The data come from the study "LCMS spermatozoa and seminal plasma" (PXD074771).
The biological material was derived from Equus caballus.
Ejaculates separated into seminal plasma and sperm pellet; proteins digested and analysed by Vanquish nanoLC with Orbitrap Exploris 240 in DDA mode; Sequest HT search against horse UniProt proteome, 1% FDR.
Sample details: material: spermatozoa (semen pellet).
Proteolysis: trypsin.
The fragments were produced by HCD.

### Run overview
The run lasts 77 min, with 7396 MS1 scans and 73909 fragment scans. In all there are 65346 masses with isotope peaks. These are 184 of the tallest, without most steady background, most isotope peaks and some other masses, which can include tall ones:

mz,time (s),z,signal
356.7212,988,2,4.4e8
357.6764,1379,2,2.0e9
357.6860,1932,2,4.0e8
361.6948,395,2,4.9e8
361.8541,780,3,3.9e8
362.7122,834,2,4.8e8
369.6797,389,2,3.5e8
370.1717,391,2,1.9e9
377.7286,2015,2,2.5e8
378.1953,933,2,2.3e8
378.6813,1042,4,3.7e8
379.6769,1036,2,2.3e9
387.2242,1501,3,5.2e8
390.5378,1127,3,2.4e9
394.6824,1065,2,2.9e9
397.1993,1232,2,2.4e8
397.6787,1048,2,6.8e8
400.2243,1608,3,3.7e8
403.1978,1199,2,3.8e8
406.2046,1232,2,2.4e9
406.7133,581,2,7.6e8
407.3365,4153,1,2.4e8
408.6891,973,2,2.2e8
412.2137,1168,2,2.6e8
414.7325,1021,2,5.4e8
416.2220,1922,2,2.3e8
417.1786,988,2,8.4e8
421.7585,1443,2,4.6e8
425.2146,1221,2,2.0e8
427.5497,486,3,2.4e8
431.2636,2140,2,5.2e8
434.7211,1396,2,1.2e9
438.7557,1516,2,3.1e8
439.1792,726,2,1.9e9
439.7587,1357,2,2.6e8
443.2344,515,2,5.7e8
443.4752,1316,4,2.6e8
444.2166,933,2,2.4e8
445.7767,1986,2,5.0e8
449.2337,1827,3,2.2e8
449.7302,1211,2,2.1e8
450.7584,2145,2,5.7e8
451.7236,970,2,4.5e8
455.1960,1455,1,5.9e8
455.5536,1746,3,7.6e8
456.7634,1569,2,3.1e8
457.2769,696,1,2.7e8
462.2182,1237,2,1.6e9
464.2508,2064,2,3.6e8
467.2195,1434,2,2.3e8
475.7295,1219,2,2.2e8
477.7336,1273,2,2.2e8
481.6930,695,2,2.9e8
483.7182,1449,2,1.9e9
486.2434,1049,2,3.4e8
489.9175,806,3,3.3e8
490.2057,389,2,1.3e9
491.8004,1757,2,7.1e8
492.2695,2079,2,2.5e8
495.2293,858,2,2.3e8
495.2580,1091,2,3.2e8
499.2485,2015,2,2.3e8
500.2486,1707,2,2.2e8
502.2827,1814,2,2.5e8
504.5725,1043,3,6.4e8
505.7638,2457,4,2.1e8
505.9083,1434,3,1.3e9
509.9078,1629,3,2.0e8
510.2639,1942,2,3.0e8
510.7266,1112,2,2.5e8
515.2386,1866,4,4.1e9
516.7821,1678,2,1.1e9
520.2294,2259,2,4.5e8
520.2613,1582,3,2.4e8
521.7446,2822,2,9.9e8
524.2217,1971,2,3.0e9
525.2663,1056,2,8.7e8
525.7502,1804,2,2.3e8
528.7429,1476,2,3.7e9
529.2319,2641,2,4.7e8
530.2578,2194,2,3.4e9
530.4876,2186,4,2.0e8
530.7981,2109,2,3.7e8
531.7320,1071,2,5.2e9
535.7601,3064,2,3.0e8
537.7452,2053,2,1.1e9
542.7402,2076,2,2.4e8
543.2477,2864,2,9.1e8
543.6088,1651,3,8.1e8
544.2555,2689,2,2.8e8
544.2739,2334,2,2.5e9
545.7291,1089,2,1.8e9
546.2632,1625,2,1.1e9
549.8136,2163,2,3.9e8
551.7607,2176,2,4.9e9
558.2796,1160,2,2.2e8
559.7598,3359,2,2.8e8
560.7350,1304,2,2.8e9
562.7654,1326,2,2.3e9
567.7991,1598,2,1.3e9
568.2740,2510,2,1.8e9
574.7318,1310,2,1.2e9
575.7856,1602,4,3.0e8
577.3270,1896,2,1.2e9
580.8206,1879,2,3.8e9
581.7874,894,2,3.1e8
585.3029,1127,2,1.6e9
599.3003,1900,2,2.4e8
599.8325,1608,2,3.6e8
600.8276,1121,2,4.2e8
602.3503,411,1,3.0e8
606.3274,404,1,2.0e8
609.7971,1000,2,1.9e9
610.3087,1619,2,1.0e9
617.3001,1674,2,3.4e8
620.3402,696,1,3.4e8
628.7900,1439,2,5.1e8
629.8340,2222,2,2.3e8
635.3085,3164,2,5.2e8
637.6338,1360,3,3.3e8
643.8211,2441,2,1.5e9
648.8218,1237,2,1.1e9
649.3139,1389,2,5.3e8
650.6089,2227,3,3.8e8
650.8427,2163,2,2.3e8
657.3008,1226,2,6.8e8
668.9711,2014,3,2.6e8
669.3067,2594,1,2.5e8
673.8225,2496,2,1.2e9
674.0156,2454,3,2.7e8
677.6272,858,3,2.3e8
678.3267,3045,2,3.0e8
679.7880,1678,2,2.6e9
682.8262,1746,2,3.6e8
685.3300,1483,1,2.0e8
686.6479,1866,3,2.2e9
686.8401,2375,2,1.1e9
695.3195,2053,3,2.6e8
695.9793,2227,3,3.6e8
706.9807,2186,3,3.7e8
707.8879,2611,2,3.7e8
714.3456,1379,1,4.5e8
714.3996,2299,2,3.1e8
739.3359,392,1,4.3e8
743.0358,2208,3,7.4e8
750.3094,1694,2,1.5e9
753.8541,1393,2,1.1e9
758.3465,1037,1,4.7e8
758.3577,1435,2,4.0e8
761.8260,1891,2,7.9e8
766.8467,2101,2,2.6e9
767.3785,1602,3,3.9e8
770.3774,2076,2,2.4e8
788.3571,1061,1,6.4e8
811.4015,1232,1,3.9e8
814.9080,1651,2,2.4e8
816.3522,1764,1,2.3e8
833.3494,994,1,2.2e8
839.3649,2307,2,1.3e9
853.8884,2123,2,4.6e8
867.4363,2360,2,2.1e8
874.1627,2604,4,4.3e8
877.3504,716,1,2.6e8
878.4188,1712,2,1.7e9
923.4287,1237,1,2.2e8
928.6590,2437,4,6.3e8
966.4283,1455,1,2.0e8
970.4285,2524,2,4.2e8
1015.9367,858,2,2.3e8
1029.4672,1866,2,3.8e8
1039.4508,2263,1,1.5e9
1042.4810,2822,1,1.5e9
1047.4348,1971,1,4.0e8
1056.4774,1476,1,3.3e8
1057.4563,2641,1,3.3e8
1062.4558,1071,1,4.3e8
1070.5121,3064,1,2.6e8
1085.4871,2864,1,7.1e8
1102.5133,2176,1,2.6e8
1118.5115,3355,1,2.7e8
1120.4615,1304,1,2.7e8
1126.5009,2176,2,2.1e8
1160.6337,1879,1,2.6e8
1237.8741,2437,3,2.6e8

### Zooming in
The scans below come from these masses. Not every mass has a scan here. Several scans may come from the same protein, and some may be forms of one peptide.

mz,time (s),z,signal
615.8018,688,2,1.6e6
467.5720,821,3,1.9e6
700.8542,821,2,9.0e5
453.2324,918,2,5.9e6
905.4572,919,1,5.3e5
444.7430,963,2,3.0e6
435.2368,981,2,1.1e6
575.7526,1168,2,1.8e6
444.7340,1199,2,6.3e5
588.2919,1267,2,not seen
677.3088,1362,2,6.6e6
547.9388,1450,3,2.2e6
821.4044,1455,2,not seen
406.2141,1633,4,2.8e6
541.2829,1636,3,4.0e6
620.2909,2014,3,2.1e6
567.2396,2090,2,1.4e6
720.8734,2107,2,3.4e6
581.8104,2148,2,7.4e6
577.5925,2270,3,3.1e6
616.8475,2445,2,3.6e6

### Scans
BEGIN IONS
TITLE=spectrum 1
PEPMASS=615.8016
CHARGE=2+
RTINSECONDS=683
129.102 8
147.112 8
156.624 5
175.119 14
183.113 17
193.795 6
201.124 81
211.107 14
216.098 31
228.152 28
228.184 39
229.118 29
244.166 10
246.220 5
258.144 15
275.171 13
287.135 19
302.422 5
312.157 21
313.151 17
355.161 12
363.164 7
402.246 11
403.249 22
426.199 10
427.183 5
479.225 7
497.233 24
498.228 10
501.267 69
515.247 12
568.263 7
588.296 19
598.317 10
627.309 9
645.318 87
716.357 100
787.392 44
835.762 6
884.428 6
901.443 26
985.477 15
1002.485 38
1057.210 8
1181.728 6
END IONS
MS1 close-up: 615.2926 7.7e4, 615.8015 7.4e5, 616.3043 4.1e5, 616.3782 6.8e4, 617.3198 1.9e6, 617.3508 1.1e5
Candidates:
1) EVTNAAGSPEQK (confidence 99%)
Marked peaks:
* 716.36 = y(7)
* 645.32 = y(6)
* 201.12 = a(2)
* 501.27 = y(4)
* 787.39 = y(8)
* 1002.49 = y(10)
* 216.10 = internal TN
* 229.12 = b(2)
* 901.44 = y(9)
* 497.23 = b(5)-H2O
* 312.16 = b(3)-H2O
* 588.30 = y(5)
* 287.14 = internal TNA
* 313.15 = internal AGSP
* 258.14 = y(2)-NH3
* 211.11 = b(2)-H2O
* 275.17 = y(2)
* 355.16 = internal PEQ
* 515.25 = b(5)
* 426.20 = b(4)-H2O
* 627.31 = y(6)-H2O
* 147.11 = y(1)
* 129.10 = y(1)-H2O
* 427.18 = b(4)-NH3

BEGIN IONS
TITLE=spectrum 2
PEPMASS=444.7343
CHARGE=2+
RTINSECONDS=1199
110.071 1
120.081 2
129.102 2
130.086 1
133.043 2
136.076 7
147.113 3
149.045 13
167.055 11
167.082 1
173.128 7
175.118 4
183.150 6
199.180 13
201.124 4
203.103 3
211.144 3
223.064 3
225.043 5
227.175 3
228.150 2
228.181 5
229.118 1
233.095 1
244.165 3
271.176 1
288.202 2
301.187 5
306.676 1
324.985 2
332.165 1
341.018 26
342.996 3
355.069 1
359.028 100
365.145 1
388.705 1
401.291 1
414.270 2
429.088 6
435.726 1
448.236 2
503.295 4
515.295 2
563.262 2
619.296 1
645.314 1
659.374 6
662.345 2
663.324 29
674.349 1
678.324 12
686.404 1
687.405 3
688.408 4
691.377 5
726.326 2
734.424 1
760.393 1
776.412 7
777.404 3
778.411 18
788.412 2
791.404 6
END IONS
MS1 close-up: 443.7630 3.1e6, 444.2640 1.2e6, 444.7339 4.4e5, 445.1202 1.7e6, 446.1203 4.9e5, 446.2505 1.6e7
Candidates:
1) PLTEC[Carbamidomethyl]IR (confidence 70%)
Marked peaks:
* 678.32 = y(5)
* 183.15 = a(2)
* 791.40 = y(6)
* 175.12 = y(1)
* 211.14 = b(2)
* 448.24 = y(3)
* 288.20 = y(2)
* 133.04 = immonium C(cam)
* 271.18 = y(2)-NH3
* 435.73 = precursor-H2O++

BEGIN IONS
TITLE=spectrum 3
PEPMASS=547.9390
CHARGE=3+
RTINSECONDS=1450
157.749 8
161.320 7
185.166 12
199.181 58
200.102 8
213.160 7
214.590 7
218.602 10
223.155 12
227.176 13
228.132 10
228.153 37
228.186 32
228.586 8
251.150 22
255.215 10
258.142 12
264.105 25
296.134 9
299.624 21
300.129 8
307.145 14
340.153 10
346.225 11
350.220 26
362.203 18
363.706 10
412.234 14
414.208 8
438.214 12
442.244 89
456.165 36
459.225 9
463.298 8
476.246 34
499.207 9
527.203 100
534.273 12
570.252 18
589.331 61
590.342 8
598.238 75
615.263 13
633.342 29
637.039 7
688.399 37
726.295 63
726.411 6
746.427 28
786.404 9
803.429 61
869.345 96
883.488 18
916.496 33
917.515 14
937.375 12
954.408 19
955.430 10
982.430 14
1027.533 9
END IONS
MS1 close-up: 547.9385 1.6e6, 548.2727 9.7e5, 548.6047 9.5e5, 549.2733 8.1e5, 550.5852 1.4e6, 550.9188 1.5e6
Candidates:
1) HGTC[Carbamidomethyl]AAQLDVLNSQK (confidence 99%)
Marked peaks:
* 527.20 = b(5)
* 598.24 = b(6)
* 726.30 = b(7)
* 803.43 = y(7)
* 589.33 = y(5)
* 688.40 = y(6)
* 456.17 = b(4)
* 476.25 = y(4)
* 264.11 = b(5)++
* 299.62 = b(6)++
* 954.41 = b(9)
* 362.20 = y(3)
* 185.17 = internal VL-CO
* 258.14 = y(2)-NH3
* 937.38 = b(9)-NH3
* 228.13 = internal LN
* 499.21 = a(5)
* 786.40 = y(7)-NH3
* 459.23 = y(4)-NH3
* 1027.53 = y(9)-NH3
* 296.13 = b(3)
* 228.59 = b(4)++
* 200.10 = internal AQ
* 213.16 = internal VL

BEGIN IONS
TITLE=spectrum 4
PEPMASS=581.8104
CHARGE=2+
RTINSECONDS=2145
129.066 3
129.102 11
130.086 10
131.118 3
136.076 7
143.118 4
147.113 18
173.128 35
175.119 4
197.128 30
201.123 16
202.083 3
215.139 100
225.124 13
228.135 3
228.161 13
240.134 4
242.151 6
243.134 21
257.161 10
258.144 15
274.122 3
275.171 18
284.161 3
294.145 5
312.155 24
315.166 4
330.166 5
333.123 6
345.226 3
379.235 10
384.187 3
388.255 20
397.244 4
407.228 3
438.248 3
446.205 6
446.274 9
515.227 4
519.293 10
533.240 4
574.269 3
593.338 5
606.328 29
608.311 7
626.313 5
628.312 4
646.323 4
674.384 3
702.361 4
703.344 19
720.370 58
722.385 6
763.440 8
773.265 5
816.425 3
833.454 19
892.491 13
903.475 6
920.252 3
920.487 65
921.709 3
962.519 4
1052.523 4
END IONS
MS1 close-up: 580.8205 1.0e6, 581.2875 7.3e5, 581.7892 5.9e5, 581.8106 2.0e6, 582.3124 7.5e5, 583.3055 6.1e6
Candidates:
1) ELSLNSMLQK (confidence 99%)
Marked peaks:
* 215.14 = a(2)
* 920.49 = y(8)
* 720.37 = y(6)
* 173.13 = internal LS-CO
* 606.33 = y(5)
* 312.16 = b(3)-H2O
* 243.13 = b(2)
* 388.26 = y(3)
* 703.34 = y(6)-NH3
* 833.45 = y(7)
* 147.11 = y(1)
* 275.17 = y(2)
* 201.12 = internal LS
* 258.14 = y(2)-NH3
* 225.12 = b(2)-H2O
* 129.10 = y(1)-H2O
* 519.29 = y(4)
* 130.09 = y(1)-NH3
* 257.16 = y(2)-H2O
* 333.12 = internal NSM
* 242.15 = internal LQ
* 446.21 = internal LNSM
* 330.17 = b(3)
* 626.31 = b(6)-H2O
* 315.17 = internal SLN
* 702.36 = y(6)-H2O
* 202.08 = internal NS
* 816.43 = y(7)-NH3
* 228.14 = internal LN

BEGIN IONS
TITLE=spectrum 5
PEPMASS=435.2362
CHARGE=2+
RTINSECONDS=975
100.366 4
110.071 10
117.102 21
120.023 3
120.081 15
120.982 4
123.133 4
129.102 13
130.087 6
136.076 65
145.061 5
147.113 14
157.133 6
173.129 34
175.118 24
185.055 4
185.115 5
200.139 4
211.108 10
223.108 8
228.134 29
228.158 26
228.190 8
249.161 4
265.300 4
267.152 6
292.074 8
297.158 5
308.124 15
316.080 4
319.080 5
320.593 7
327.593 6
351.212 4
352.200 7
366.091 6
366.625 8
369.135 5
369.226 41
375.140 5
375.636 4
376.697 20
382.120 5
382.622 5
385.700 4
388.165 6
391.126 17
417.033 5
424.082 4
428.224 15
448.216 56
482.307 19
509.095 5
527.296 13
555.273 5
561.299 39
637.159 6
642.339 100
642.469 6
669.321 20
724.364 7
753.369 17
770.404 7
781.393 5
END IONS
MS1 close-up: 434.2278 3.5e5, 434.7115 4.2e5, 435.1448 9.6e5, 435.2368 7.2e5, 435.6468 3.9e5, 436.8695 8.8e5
Candidates:
1) VQC[Carbamidomethyl]LPPR (confidence 99%)
Marked peaks:
* 642.34 = y(5)
* 369.23 = y(3)
* 228.13 = b(2)
* 175.12 = y(1)
* 482.31 = y(4)
* 753.37 = y(6)-NH3
* 211.11 = b(2)-NH3
* 352.20 = y(3)-NH3
* 770.40 = y(6)
* 388.17 = b(3)
* 200.14 = a(2)
* 351.21 = y(3)-H2O
* 385.70 = y(6)++
Probably co-isolated: SGYLGSER (2+), giving b(2) 145.06, b(3) 308.12, y(4) 448.22, y(5) 561.30, y(6) 724.36

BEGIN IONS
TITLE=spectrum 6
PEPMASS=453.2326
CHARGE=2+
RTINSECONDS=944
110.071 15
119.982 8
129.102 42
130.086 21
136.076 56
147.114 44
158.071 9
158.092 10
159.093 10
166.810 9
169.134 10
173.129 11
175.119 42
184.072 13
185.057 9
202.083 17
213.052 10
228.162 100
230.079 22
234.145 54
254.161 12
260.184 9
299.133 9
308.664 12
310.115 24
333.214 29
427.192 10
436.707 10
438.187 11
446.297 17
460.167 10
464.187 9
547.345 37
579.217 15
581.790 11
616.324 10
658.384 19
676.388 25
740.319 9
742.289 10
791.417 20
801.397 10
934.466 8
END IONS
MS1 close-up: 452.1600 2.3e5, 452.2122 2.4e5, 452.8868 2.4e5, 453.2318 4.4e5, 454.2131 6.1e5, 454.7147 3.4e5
Candidates:
1) NDETLVSK (confidence 99%)
Marked peaks:
* 234.15 = y(2)
* 147.11 = y(1)
* 129.10 = y(1)-H2O
* 547.35 = y(5)
* 333.21 = y(3)
* 676.39 = y(6)
* 230.08 = b(2)
* 130.09 = y(1)-NH3
* 791.42 = y(7)
* 658.38 = y(6)-H2O
* 446.30 = y(4)
* 202.08 = a(2)
* 213.05 = b(2)-NH3
* 460.17 = b(4)

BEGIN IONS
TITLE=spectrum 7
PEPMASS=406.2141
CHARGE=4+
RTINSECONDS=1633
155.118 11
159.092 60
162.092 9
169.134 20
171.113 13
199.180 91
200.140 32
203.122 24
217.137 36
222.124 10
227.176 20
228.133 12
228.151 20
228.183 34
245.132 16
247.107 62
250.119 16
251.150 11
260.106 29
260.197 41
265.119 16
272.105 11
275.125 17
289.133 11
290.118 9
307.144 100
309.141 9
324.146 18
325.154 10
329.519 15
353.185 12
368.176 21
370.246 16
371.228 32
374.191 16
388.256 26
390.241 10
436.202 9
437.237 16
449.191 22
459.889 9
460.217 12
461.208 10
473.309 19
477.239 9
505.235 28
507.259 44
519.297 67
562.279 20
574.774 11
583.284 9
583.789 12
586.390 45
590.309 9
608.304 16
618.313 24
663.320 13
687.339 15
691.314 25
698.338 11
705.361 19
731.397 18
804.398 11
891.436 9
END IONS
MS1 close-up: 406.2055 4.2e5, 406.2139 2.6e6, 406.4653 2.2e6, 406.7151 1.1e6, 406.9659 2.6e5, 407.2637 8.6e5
Candidates:
1) LIMVHHWPTTVC[Carbamidomethyl]K (confidence 99%)
Marked peaks:
* 307.14 = y(2)
* 199.18 = a(2)
* 159.09 = immonium W
* 507.26 = y(4)
* 505.24 = internal MVHH
* 368.18 = internal MVH
* 227.18 = b(2)
* 705.36 = y(6)
* 731.40 = b(6)
* 608.30 = y(5)
* 245.13 = y(4)-H2O++
* 374.19 = internal VHH
* 583.79 = y(9)++ isotope
* 353.19 = y(6)++
* 574.77 = y(9)-NH3++
* 698.34 = y(11)++
* 289.13 = y(2)-H2O
* 461.21 = internal HHW
* 290.12 = y(2)-NH3
* 583.28 = y(9)++
* 891.44 = y(7)

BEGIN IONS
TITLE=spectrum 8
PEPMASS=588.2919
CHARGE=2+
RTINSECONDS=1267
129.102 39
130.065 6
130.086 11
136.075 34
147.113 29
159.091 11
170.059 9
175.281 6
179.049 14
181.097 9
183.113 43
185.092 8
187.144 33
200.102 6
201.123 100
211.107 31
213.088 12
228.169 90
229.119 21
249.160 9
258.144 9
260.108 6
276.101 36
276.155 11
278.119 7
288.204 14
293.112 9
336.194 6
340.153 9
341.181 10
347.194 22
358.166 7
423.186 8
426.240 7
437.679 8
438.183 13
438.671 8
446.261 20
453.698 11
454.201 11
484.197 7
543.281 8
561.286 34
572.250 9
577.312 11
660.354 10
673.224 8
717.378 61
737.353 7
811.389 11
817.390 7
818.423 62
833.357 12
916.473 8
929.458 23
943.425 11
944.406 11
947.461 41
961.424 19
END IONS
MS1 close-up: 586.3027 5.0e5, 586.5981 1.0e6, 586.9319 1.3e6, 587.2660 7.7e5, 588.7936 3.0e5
Candidates:
1) EVETGVDVAEK (confidence 99%)
Marked peaks:
* 201.12 = a(2)
* 818.42 = y(8)
* 717.38 = y(7)
* 947.46 = y(9)
* 129.10 = y(1)-H2O
* 561.29 = y(5)
* 211.11 = b(2)-H2O
* 147.11 = y(1)
* 929.46 = y(9)-H2O
* 347.19 = y(3)
* 229.12 = b(2)
* 446.26 = y(4)
* 811.39 = b(8)-H2O
* 130.09 = y(1)-NH3
* 276.16 = y(2)
* 660.35 = y(6)
* 340.15 = b(3)-H2O
* 258.14 = y(2)-H2O
* 543.28 = y(5)-H2O
* 358.17 = b(3)

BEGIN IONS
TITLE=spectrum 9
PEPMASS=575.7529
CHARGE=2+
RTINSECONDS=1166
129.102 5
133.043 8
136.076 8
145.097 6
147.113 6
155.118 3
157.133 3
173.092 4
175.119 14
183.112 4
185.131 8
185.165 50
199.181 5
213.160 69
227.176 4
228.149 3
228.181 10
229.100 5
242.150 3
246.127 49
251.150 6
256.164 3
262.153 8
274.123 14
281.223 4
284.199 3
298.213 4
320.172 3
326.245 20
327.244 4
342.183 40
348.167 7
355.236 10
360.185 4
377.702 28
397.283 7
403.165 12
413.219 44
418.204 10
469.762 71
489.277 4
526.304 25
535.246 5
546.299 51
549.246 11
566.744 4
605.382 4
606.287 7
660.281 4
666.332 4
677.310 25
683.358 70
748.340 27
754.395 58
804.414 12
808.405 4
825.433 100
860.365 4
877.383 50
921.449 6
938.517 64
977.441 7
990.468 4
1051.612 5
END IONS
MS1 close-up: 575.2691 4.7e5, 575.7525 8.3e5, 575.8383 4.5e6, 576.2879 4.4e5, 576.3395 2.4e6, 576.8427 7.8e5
Candidates:
1) C[Carbamidomethyl]LEAQMGGER (confidence 99%)
Marked peaks:
* 877.38 = y(8)
* 246.13 = a(2)
* 748.34 = y(7)
* 677.31 = y(6)
* 175.12 = y(1)
* 274.12 = b(2)
* 403.17 = b(3)
* 549.25 = y(5)
* 418.20 = y(4)
* 133.04 = a(1)
* 566.74 = precursor-H2O++
* 860.37 = y(8)-NH3
* 660.28 = y(6)-NH3
* 990.47 = y(9)
Probably co-isolated: VLIAAHGNSLR (2+), giving b(2) 213.16, b(3) 326.25, b(4) 397.28, y(4) 489.28, y(5) 546.30, b(6) 605.38, y(6) 683.36, y(7) 754.40, y(8) 825.43, y(9) 938.52

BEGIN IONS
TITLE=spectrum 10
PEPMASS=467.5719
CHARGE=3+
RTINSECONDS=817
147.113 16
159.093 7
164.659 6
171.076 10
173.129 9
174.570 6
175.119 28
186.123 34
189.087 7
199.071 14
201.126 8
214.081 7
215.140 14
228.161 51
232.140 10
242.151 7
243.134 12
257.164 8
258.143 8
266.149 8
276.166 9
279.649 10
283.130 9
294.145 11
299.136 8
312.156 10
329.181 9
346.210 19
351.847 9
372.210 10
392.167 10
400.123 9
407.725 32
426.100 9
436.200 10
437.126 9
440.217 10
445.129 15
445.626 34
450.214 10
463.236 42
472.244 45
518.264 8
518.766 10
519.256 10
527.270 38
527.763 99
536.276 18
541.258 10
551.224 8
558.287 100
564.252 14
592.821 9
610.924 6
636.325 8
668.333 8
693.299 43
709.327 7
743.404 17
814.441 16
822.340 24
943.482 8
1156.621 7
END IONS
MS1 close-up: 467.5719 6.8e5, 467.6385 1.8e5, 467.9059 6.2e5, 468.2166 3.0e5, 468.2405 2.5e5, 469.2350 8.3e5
Candidates:
1) ESLQEAGKPDAQK (confidence 99%)
Marked peaks:
* 558.29 = y(5)
* 527.76 = y(10)-NH3++
* 472.24 = y(9)++
* 463.24 = y(9)-H2O++
* 527.27 = y(10)-H2O++
* 186.12 = internal GK
* 407.73 = y(8)++
* 346.21 = y(3)
* 536.28 = y(10)++
* 743.40 = y(7)
* 814.44 = y(8)
* 147.11 = y(1)
* 199.07 = b(2)-H2O
* 372.21 = y(7)++
* 312.16 = b(3)-H2O
* 519.26 = b(10)-H2O++
* 279.65 = y(5)++
* 440.22 = b(4)-H2O
* 541.26 = y(5)-NH3
* 329.18 = y(3)-NH3
* 592.82 = y(11)++
* 943.48 = y(9)
* 636.33 = y(12)++
* 258.14 = y(2)-NH3
* 242.15 = internal LQ
* 189.09 = a(2)

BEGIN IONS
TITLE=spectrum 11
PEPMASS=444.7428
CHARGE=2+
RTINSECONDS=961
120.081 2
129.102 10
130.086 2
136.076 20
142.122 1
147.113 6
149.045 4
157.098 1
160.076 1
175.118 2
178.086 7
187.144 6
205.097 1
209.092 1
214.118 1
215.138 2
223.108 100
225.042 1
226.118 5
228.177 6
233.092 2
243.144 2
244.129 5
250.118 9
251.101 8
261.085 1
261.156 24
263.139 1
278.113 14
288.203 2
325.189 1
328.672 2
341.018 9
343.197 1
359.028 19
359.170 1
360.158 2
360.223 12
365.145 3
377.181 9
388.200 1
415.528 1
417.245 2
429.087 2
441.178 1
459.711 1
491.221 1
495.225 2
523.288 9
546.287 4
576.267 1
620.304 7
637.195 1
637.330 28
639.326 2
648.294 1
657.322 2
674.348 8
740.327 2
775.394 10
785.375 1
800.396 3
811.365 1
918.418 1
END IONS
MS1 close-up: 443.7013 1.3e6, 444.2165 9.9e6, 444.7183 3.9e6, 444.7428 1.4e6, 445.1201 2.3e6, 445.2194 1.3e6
Candidates:
1) ITQEEIR (confidence 90%)
Marked peaks:
* 775.39 = y(6)
* 674.35 = y(5)
* 187.14 = a(2)
* 546.29 = y(4)
* 288.20 = y(2)
* 328.67 = y(5)-H2O++
* 215.14 = b(2)
* 657.32 = y(5)-NH3
* 417.25 = y(3)
* 175.12 = y(1)
* 343.20 = b(3)
* 388.20 = y(6)++
* 325.19 = b(3)-H2O
Probably co-isolated: SYNYVNK (2+), giving y(1) 147.11, b(2) 251.10, y(2) 261.16, y(3) 360.22, b(3) 365.15, y(4) 523.29, y(5) 637.33, y(6) 800.40

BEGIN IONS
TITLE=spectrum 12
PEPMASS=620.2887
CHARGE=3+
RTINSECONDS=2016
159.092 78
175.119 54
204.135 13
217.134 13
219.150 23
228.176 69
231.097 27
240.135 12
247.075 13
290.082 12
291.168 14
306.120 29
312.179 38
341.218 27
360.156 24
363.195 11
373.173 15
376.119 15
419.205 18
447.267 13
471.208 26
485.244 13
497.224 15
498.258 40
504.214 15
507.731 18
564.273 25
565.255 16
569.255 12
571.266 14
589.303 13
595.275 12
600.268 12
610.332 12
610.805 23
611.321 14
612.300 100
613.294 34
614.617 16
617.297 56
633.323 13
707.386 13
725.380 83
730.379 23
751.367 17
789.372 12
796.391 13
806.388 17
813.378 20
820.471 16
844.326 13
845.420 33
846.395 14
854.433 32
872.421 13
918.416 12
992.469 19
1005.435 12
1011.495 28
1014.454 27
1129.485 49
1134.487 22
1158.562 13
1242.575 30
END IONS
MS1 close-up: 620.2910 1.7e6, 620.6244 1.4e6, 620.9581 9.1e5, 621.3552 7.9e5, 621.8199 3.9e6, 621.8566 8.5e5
Candidates:
1) KEDMILDC[Carbamidomethyl]ELNWHR (confidence 99%)
Marked peaks:
* 612.30 = y(4)
* 725.38 = y(5)
* 159.09 = immonium W
* 617.30 = b(5)
* 175.12 = y(1)
* 1129.49 = y(8)
* 498.26 = y(3)
* 312.18 = y(2)
* 845.42 = b(7)
* 854.43 = y(6)
* 1242.58 = y(9)
* 1014.45 = y(7)
* 360.16 = internal DMI
* 730.38 = b(6)
* 1134.49 = b(9)
* 419.21 = y(6)-NH3++
* 507.73 = y(7)++
* 614.62 = precursor-NH3+++
* 565.26 = y(8)++
* 504.21 = b(4)
* 376.12 = internal EDM
* 373.17 = b(3)
* 247.08 = internal DM
* 589.30 = a(5)
* 600.27 = b(5)-NH3
* 290.08 = internal C[Carbamidomethyl]E
* 1005.44 = b(8)
* 595.28 = y(4)-NH3
* 240.14 = b(2)-H2O
* 363.20 = y(5)++

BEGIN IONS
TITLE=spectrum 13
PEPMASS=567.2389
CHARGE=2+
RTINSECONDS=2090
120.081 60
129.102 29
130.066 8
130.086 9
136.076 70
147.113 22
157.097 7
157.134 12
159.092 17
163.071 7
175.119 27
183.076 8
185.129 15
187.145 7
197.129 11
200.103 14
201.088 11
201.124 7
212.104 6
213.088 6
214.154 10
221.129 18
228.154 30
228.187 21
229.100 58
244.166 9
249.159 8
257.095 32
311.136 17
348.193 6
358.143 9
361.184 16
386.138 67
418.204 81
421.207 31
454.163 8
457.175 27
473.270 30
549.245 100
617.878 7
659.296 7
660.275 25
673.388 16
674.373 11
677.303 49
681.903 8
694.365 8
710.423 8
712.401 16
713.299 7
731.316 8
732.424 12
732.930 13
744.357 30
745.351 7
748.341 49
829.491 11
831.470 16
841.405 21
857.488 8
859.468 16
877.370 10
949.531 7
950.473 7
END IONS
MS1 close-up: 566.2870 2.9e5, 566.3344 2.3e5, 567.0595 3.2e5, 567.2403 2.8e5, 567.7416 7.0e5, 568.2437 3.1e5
Against scan 9, this peptide measures about 17.03 Da lighter. The peaks in common include that scan's y(1), y(4), y(5), y(6) and y(7). Shifted by that mass: that scan's b(2) to 257.10, b(3) to 386.14.
Candidates:
1) C[Pyro-carbamidomethyl]LEAQMGGER (confidence 75%)
Marked peaks:
* 549.25 = y(5)
* 418.20 = y(4)
* 386.14 = b(3)
* 229.10 = a(2)
* 748.34 = y(7)
* 677.30 = y(6)
* 257.10 = b(2)
* 457.18 = b(4)
* 175.12 = y(1)
* 660.28 = y(6)-NH3
* 361.18 = y(3)
* 200.10 = internal AQ
* 201.09 = internal EA
* 358.14 = a(3)
* 183.08 = internal EA-H2O
* 731.32 = y(7)-NH3
* 659.30 = y(6)-H2O

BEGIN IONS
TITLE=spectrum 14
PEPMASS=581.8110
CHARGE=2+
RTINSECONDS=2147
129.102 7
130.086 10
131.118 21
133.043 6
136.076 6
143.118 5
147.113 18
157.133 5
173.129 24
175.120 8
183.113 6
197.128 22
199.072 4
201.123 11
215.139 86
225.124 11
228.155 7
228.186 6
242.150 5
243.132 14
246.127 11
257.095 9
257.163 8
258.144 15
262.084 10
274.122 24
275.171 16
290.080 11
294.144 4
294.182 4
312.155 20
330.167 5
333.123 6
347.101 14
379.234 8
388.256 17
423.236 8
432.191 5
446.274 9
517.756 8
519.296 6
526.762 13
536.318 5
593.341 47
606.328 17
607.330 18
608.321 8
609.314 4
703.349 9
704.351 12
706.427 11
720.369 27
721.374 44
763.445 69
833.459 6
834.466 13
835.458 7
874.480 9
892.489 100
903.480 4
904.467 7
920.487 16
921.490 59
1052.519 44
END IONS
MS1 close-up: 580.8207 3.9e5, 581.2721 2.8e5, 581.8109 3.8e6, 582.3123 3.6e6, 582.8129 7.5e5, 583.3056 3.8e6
The same precursor as scan 4 and at about the same time. Recurring here: scan 4's y(1), y(2), y(3), y(4), y(5), y(6), y(7) and y(8).
Candidates:
1) ELSLNSMLQK (confidence 99%)
Marked peaks:
* 215.14 = a(2)
* 720.37 = y(6)
* 312.16 = b(3)-H2O
* 147.11 = y(1)
* 606.33 = y(5)
* 388.26 = y(3)
* 920.49 = y(8)
* 275.17 = y(2)
* 258.14 = y(2)-NH3
* 243.13 = b(2)
* 225.12 = b(2)-H2O
* 130.09 = y(1)-NH3
* 703.35 = y(6)-NH3
* 257.16 = y(2)-H2O
* 129.10 = y(1)-H2O
* 333.12 = internal NSM
* 519.30 = y(4)
* 833.46 = y(7)
* 330.17 = b(3)

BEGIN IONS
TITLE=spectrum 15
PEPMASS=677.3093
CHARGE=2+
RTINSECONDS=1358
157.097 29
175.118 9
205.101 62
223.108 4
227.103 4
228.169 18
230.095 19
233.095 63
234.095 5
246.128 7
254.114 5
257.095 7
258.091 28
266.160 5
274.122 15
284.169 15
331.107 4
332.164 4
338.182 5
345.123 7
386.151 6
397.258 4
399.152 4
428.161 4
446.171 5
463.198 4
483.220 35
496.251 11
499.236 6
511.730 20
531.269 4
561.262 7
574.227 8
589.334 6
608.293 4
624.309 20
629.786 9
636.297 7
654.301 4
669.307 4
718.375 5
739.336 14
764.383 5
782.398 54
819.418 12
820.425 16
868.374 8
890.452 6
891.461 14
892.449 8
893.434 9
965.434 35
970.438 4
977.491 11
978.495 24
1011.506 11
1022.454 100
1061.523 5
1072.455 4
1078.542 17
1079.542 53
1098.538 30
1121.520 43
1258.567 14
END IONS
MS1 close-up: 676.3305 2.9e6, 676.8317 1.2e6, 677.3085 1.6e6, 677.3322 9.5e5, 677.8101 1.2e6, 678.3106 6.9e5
Candidates:
1) TMVGPEDQGTYR (confidence 99%)
Marked peaks:
* 1022.45 = y(9)
* 233.10 = b(2)
* 205.10 = a(2)
* 1121.52 = y(10)
* 483.22 = y(8)++
* 965.43 = y(8)
* 157.10 = internal VG
* 511.73 = y(9)++
* 624.31 = y(5)
* 739.34 = y(6)
* 496.25 = y(4)
* 175.12 = y(1)
* 868.37 = y(7)
* 561.26 = y(10)++
* 338.18 = y(2)
* 332.16 = b(3)
* 399.15 = internal GPED
* 227.10 = internal PE

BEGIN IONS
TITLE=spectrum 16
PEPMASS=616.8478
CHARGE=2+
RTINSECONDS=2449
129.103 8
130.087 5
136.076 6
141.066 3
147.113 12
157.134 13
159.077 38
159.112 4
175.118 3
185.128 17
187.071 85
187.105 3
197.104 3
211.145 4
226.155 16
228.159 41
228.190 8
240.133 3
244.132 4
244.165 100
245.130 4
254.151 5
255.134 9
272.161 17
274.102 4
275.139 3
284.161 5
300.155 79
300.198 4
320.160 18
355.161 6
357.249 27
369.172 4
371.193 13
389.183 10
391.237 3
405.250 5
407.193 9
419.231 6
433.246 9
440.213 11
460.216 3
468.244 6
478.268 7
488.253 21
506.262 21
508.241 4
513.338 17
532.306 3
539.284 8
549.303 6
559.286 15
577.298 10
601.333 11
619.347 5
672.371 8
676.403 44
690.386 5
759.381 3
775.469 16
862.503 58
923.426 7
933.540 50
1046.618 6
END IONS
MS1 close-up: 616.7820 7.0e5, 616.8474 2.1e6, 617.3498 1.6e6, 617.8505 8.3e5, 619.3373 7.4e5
Candidates:
1) DALASVYGVIPK (confidence 99%)
Marked peaks:
* 244.17 = y(2)
* 187.07 = b(2)
* 300.16 = b(3)
* 862.50 = y(8)
* 933.54 = y(9)
* 676.40 = y(6)
* 159.08 = a(2)
* 357.25 = y(3)
* 320.16 = internal VYG
* 513.34 = y(5)
* 185.13 = internal AL
* 272.16 = a(3)
* 775.47 = y(7)
* 226.16 = y(2)-H2O
* 371.19 = b(4)
* 157.13 = internal AL-CO
* 147.11 = y(1)
* 440.21 = b(5)-H2O
* 433.25 = internal YGVI
* 407.19 = internal SVYG
* 539.28 = b(6)-H2O
* 129.10 = y(1)-H2O
* 419.23 = internal VYGV
* 136.08 = immonium Y
* 1046.62 = y(10)
* 130.09 = y(1)-NH3
* 211.15 = internal IP

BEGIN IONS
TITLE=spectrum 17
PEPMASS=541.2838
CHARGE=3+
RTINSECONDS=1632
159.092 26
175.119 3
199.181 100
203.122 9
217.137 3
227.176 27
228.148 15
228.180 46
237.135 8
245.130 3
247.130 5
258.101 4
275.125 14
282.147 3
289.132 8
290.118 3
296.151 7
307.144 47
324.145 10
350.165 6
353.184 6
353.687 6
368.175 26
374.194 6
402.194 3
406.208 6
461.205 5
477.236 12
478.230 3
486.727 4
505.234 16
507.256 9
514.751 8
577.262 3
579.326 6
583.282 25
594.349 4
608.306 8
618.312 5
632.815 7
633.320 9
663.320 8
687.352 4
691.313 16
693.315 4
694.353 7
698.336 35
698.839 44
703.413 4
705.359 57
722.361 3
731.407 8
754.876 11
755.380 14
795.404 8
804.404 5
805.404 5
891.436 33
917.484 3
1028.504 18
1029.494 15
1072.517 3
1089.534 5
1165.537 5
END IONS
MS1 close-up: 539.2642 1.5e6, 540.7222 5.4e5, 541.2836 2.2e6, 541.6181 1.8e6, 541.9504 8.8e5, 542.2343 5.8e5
The same neutral mass as scan 7, at another charge and at about the same time. The peaks in common include that scan's y(2), y(4), y(5), y(6), y(6)++, y(7), y(9)++ and y(11)++.
Candidates:
1) LIMVHHWPTTVC[Carbamidomethyl]K (confidence 99%)
Marked peaks:
* 199.18 = a(2)
* 705.36 = y(6)
* 307.14 = y(2)
* 698.84 = y(11)++ isotope
* 698.34 = y(11)++
* 891.44 = y(7)
* 227.18 = b(2)
* 368.18 = internal MVH
* 159.09 = immonium W
* 583.28 = y(9)++
* 1028.50 = y(8)
* 505.23 = internal MVHH
* 755.38 = y(12)++ isotope
* 275.13 = internal HH
* 754.88 = y(12)++
* 324.15 = internal HW
* 633.32 = y(10)++ isotope
* 507.26 = y(4)
* 237.14 = internal VH
* 289.13 = y(2)-H2O
* 514.75 = y(8)++
* 608.31 = y(5)
* 731.41 = b(6)
* 296.15 = internal HW-CO
* 632.82 = y(10)++
* 353.18 = y(6)++
* 374.19 = internal VHH
* 406.21 = y(3)
* 247.13 = internal HH-CO
* 461.21 = internal HHW
* 687.35 = y(6)-H2O
* 594.35 = b(5)
* 245.13 = y(4)-H2O++
* 290.12 = y(2)-NH3
* 917.48 = b(7)

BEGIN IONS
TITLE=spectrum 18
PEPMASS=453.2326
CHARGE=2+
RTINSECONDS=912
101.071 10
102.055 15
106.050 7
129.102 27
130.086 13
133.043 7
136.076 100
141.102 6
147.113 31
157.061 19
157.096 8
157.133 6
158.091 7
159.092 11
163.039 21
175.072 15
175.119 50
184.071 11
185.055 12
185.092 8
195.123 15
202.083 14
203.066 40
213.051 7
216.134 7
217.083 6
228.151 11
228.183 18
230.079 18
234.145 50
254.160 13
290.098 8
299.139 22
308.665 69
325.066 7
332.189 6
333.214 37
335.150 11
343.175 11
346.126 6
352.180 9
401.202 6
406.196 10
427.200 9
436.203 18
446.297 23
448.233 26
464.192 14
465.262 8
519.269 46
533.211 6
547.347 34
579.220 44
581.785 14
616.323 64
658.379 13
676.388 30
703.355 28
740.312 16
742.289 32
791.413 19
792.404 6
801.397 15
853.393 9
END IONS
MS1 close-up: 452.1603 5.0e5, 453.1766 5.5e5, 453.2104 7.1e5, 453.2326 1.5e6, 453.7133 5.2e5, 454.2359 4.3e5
The same precursor as scan 6. The peaks in common include that scan's b(2), y(1), y(2), y(3), y(4), y(5), y(6) and y(7).
Candidates:
1) NDETLVSK (confidence 99%)
Marked peaks:
* 234.15 = y(2)
* 333.21 = y(3)
* 547.35 = y(5)
* 147.11 = y(1)
* 676.39 = y(6)
* 129.10 = y(1)-H2O
* 446.30 = y(4)
* 791.41 = y(7)
* 230.08 = b(2)
* 102.06 = immonium E
* 202.08 = a(2)
* 130.09 = y(1)-NH3
* 658.38 = y(6)-H2O
* 213.05 = b(2)-NH3
* 216.13 = y(2)-H2O
* 346.13 = internal DET

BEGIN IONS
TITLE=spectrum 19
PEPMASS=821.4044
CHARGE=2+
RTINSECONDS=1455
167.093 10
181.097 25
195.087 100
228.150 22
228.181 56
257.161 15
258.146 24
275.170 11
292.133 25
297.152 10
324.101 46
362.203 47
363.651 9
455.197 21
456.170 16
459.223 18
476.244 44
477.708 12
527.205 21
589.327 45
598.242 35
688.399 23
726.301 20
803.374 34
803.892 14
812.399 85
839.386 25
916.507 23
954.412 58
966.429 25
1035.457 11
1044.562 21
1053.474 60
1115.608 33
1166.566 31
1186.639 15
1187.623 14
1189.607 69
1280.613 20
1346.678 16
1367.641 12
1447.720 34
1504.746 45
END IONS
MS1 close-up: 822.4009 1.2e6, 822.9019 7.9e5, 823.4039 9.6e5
Same neutral mass as scan 3, at another charge and at about the same time. Shared peaks include that scan's b(5), b(6), b(7), b(9), y(3), y(4), y(5) and y(6).
Candidates:
1) HGTC[Carbamidomethyl]AAQLDVLNSQK (confidence 99%)
Marked peaks:
* 195.09 = b(2)
* 812.40 = precursor-H2O++
* 1053.47 = b(10)
* 954.41 = b(9)
* 362.20 = y(3)
* 1504.75 = y(14)
* 589.33 = y(5)
* 476.24 = y(4)
* 598.24 = b(6)
* 1447.72 = y(13)
* 1115.61 = y(10)
* 1166.57 = b(11)
* 839.39 = b(8)
* 258.15 = y(2)-NH3
* 688.40 = y(6)
* 916.51 = y(8)
* 1044.56 = y(9)
* 527.21 = b(5)
* 726.30 = b(7)
* 1280.61 = b(12)
* 459.22 = y(4)-NH3
* 1346.68 = y(12)
* 456.17 = b(4)
* 257.16 = y(2)-H2O
* 1186.64 = y(11)
* 477.71 = b(9)++
* 1367.64 = b(13)
* 1035.46 = b(10)-H2O
* 275.17 = y(2)
* 167.09 = a(2)
* 363.65 = b(7)++

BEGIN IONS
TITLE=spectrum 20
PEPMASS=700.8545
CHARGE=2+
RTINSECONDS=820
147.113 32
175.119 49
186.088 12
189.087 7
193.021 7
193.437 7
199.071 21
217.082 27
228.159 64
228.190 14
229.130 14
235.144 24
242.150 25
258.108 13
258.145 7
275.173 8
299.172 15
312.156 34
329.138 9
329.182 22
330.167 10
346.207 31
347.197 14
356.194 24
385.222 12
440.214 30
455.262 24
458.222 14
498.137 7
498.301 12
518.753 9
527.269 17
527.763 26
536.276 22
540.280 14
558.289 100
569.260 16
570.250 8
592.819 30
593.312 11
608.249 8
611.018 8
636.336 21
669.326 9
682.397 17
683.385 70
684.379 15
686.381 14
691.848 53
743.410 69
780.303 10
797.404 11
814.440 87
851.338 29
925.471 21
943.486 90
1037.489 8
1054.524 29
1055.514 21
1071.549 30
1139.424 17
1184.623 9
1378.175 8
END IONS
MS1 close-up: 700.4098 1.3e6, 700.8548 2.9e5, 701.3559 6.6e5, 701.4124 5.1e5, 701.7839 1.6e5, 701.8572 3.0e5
Same neutral mass as scan 10, at another charge and at about the same time. The peaks in common include that scan's y(3), y(5), y(7), y(8), y(9), y(10)++, y(11)++ and y(12)++.
Candidates:
1) ESLQEAGKPDAQK (confidence 99%)
Marked peaks:
* 558.29 = y(5)
* 943.49 = y(9)
* 814.44 = y(8)
* 743.41 = y(7)
* 691.85 = precursor-H2O++
* 312.16 = b(3)-H2O
* 147.11 = y(1)
* 346.21 = y(3)
* 440.21 = b(4)-H2O
* 592.82 = y(11)++
* 1071.55 = y(10)
* 1054.52 = y(10)-NH3
* 217.08 = b(2)
* 527.76 = y(10)-NH3++
* 242.15 = internal LQ
* 536.28 = y(10)++
* 329.18 = y(3)-NH3
* 199.07 = b(2)-H2O
* 1055.51 = b(10)
* 636.34 = y(12)++
* 925.47 = y(9)-H2O
* 527.27 = y(10)-H2O++
* 569.26 = b(5)-H2O
* 458.22 = b(4)
* 686.38 = y(6)
* 540.28 = y(5)-H2O
* 258.11 = internal QE
* 797.40 = y(8)-NH3
* 330.17 = b(3)
* 1184.62 = y(11)
* 570.25 = b(5)-NH3
* 1037.49 = b(10)-H2O
* 275.17 = y(2)
* 189.09 = a(2)
* 258.15 = y(2)-NH3
Probably co-isolated: YVC[Carbamidomethyl]QAGDDSSGDK (2+), giving y(6) 608.25, y(8) 780.30, y(9) 851.34, y(11) 1139.42

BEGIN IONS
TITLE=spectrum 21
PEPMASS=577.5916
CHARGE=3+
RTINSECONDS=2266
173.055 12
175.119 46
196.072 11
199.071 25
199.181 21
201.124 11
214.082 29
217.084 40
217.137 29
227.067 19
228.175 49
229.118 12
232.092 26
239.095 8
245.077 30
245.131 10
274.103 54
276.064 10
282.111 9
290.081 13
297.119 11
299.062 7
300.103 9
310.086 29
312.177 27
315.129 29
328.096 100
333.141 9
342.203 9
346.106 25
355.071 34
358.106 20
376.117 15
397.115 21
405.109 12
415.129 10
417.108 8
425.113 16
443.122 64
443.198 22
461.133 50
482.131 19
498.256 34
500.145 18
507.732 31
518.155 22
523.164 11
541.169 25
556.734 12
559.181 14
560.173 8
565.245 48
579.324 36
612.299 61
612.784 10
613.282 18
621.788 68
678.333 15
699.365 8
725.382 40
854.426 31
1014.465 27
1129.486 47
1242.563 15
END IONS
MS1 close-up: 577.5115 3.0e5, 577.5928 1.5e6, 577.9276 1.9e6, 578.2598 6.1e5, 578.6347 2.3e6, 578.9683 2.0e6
Relative to scan 12, this peptide measures about 128.09 Da lighter. Shared peaks include that scan's y(4), y(5), y(6), y(7), y(7)++, y(8), y(8)++ and y(9). Shifted by that mass: that scan's b(3) to 245.08 (b(2) here), b(4) to 376.12 (b(3) here).
Candidates:
1) EDMILDC[Carbamidomethyl]ELNWHR (confidence 99%)
Marked peaks:
* 621.79 = y(9)++
* 612.30 = y(4)
* 565.25 = y(8)++
* 1129.49 = y(8)
* 175.12 = y(1)
* 725.38 = y(5)
* 217.08 = a(2)
* 498.26 = y(3)
* 507.73 = y(7)++
* 854.43 = y(6)
* 245.08 = b(2)
* 217.14 = internal MI-CO
* 312.18 = y(2)
* 1014.47 = y(7)
* 358.11 = b(3)-H2O
* 227.07 = b(2)-H2O
* 678.33 = y(10)++
* 376.12 = b(3)
* 1242.56 = y(9)
* 290.08 = internal C[Carbamidomethyl]E
* 405.11 = internal DC[Carbamidomethyl]E
* 229.12 = internal LD
* 556.73 = y(8)-NH3++
* 201.12 = internal LD-CO
* 612.78 = y(9)-H2O++
* 276.06 = internal DC[Carbamidomethyl]
* 245.13 = internal MI
* 342.20 = internal ILD

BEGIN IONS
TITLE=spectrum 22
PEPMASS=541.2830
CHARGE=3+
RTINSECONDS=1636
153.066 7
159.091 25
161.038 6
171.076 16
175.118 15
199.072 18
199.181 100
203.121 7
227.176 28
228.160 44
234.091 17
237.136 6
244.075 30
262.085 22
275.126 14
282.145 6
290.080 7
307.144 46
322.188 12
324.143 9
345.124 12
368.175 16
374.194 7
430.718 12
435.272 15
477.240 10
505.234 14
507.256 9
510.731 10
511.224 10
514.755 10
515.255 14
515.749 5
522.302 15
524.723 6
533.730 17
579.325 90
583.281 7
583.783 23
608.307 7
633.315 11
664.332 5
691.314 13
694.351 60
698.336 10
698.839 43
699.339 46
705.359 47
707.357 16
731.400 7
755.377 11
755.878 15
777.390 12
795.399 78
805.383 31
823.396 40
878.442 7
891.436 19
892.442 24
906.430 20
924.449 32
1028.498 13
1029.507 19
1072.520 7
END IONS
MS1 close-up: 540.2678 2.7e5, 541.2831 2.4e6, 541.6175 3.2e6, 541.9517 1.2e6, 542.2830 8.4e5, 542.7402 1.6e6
Same neutral mass as scan 7, in a different charge state and at about the same time. Recurring here: that scan's b(6), y(2), y(4), y(5), y(6), y(7), y(9)++ and y(11)++.
Candidates:
1) LIMVHHWPTTVC[Carbamidomethyl]K (confidence 99%)
Marked peaks:
* 199.18 = a(2)
* 705.36 = y(6)
* 307.14 = y(2)
* 227.18 = b(2)
* 159.09 = immonium W
* 891.44 = y(7)
* 368.18 = internal MVH
* 505.23 = internal MVHH
* 1028.50 = y(8)
* 698.34 = y(11)++
* 514.76 = y(8)++
* 507.26 = y(4)
* 731.40 = b(6)
* 608.31 = y(5)
* 583.28 = y(9)++
* 374.19 = internal VHH

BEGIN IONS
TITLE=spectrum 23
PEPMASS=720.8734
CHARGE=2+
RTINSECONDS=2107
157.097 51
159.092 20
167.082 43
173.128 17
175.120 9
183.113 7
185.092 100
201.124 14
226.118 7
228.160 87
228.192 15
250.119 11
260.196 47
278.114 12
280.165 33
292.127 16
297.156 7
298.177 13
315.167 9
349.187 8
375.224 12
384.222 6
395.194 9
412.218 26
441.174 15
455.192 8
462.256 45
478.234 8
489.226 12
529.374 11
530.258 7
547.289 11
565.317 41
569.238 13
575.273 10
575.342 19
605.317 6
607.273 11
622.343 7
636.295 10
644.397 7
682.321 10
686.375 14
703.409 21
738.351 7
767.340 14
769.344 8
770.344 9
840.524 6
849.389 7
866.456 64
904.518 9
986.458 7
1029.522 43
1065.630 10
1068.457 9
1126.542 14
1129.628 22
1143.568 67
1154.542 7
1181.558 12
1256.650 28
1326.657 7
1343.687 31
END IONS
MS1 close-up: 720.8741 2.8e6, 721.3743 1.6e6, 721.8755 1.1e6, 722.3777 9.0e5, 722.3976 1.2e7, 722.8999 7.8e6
Candidates:
1) PSINYYQISDIK (confidence 99%)
Marked peaks:
* 185.09 = b(2)
* 1143.57 = y(9)
* 866.46 = y(7)
* 157.10 = a(2)
* 260.20 = y(2)
* 462.26 = y(4)
* 167.08 = b(2)-H2O
* 1029.52 = y(8)
* 280.17 = b(3)-H2O
* 1343.69 = y(11)
* 1256.65 = y(10)
* 412.22 = b(4)
* 703.41 = y(6)
* 575.34 = y(5)
* 173.13 = internal SI-CO
* 292.13 = internal YQ
* 441.17 = internal NYY
* 686.38 = y(6)-NH3
* 201.12 = internal SI
* 1126.54 = y(9)-NH3
* 569.24 = internal NYYQ
* 298.18 = b(3)
* 278.11 = internal NY
* 375.22 = y(3)
* 1181.56 = b(10)
* 250.12 = internal NY-CO
* 547.29 = a(5)
* 575.27 = b(5)
* 395.19 = b(4)-NH3
* 315.17 = internal SIN
* 455.19 = internal YYQ
* 183.11 = internal SI-H2O
* 849.39 = b(7)-NH3
* 297.16 = internal SIN-H2O
* 1326.66 = y(11)-NH3
* 738.35 = b(6)
* 384.22 = a(4)

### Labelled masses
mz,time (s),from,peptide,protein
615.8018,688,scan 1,EVTNAAGSPEQK,SLC16A1
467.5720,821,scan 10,ESLQEAGKPDAQK,SLC16A1
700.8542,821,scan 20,ESLQEAGKPDAQK,SLC16A1
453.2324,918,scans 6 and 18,NDETLVSK,IZUMO1
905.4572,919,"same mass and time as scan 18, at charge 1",NDETLVSK,IZUMO1
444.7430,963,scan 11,ITQEEIR,CALCA
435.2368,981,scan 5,VQC[Carbamidomethyl]LPPR,RNASET2
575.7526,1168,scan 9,C[Carbamidomethyl]LEAQMGGER,CALCA
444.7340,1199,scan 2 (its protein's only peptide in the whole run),PLTEC[Carbamidomethyl]IR (uncertain),"ADK, if the peptide is right (rests on one peptide)"
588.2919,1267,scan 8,EVETGVDVAEK,SLC16A1
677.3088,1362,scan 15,TMVGPEDQGTYR,IZUMO1
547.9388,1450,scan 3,HGTC[Carbamidomethyl]AAQLDVLNSQK,RNASET2
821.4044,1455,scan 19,HGTC[Carbamidomethyl]AAQLDVLNSQK,RNASET2
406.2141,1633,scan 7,LIMVHHWPTTVC[Carbamidomethyl]K,RNASET2
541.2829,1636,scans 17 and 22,LIMVHHWPTTVC[Carbamidomethyl]K,RNASET2
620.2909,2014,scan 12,KEDMILDC[Carbamidomethyl]ELNWHR,IZUMO1
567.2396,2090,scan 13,C[Pyro-carbamidomethyl]LEAQMGGER (uncertain),"CALCA, if the peptide is right"
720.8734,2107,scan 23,PSINYYQISDIK,RNASET2
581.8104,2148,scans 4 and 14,ELSLNSMLQK,RNASET2
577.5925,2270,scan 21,EDMILDC[Carbamidomethyl]ELNWHR,IZUMO1
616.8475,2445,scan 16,DALASVYGVIPK,RNASET2

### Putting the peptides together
- Scans 1, 8, 10 and 20: 3 peptides of Monocarboxylate transporter 1 (SLC16A1, A0A3Q2HUY7). These scans cover residues 282-294, 534-544 and 547-558 of its 570 residues.
- Scans 3, 4, 5, 7, 14, 16, 17, 19, 22 and 23: 6 peptides of Ribonuclease T2 (RNASET2, F6XNT7). These scans cover residues 38-50, 76-90, 102-111 and 116-146 of its 214 residues.
- Scans 6, 12, 15, 18 and 21: 4 peptides of Izumo sperm-oocyte fusion 1 (IZUMO1, A0A3Q2KUM8). These scans cover residues 175-188, 205-212 and 221-232 of its 358 residues.
- Scans 9 and 11: 2 peptides of Calcitonin-related polypeptide alpha (CALCA, A0A5F5PUG1). These scans cover residues 83-92 and 101-107 of its 149 residues. Scan 13 may belong here too.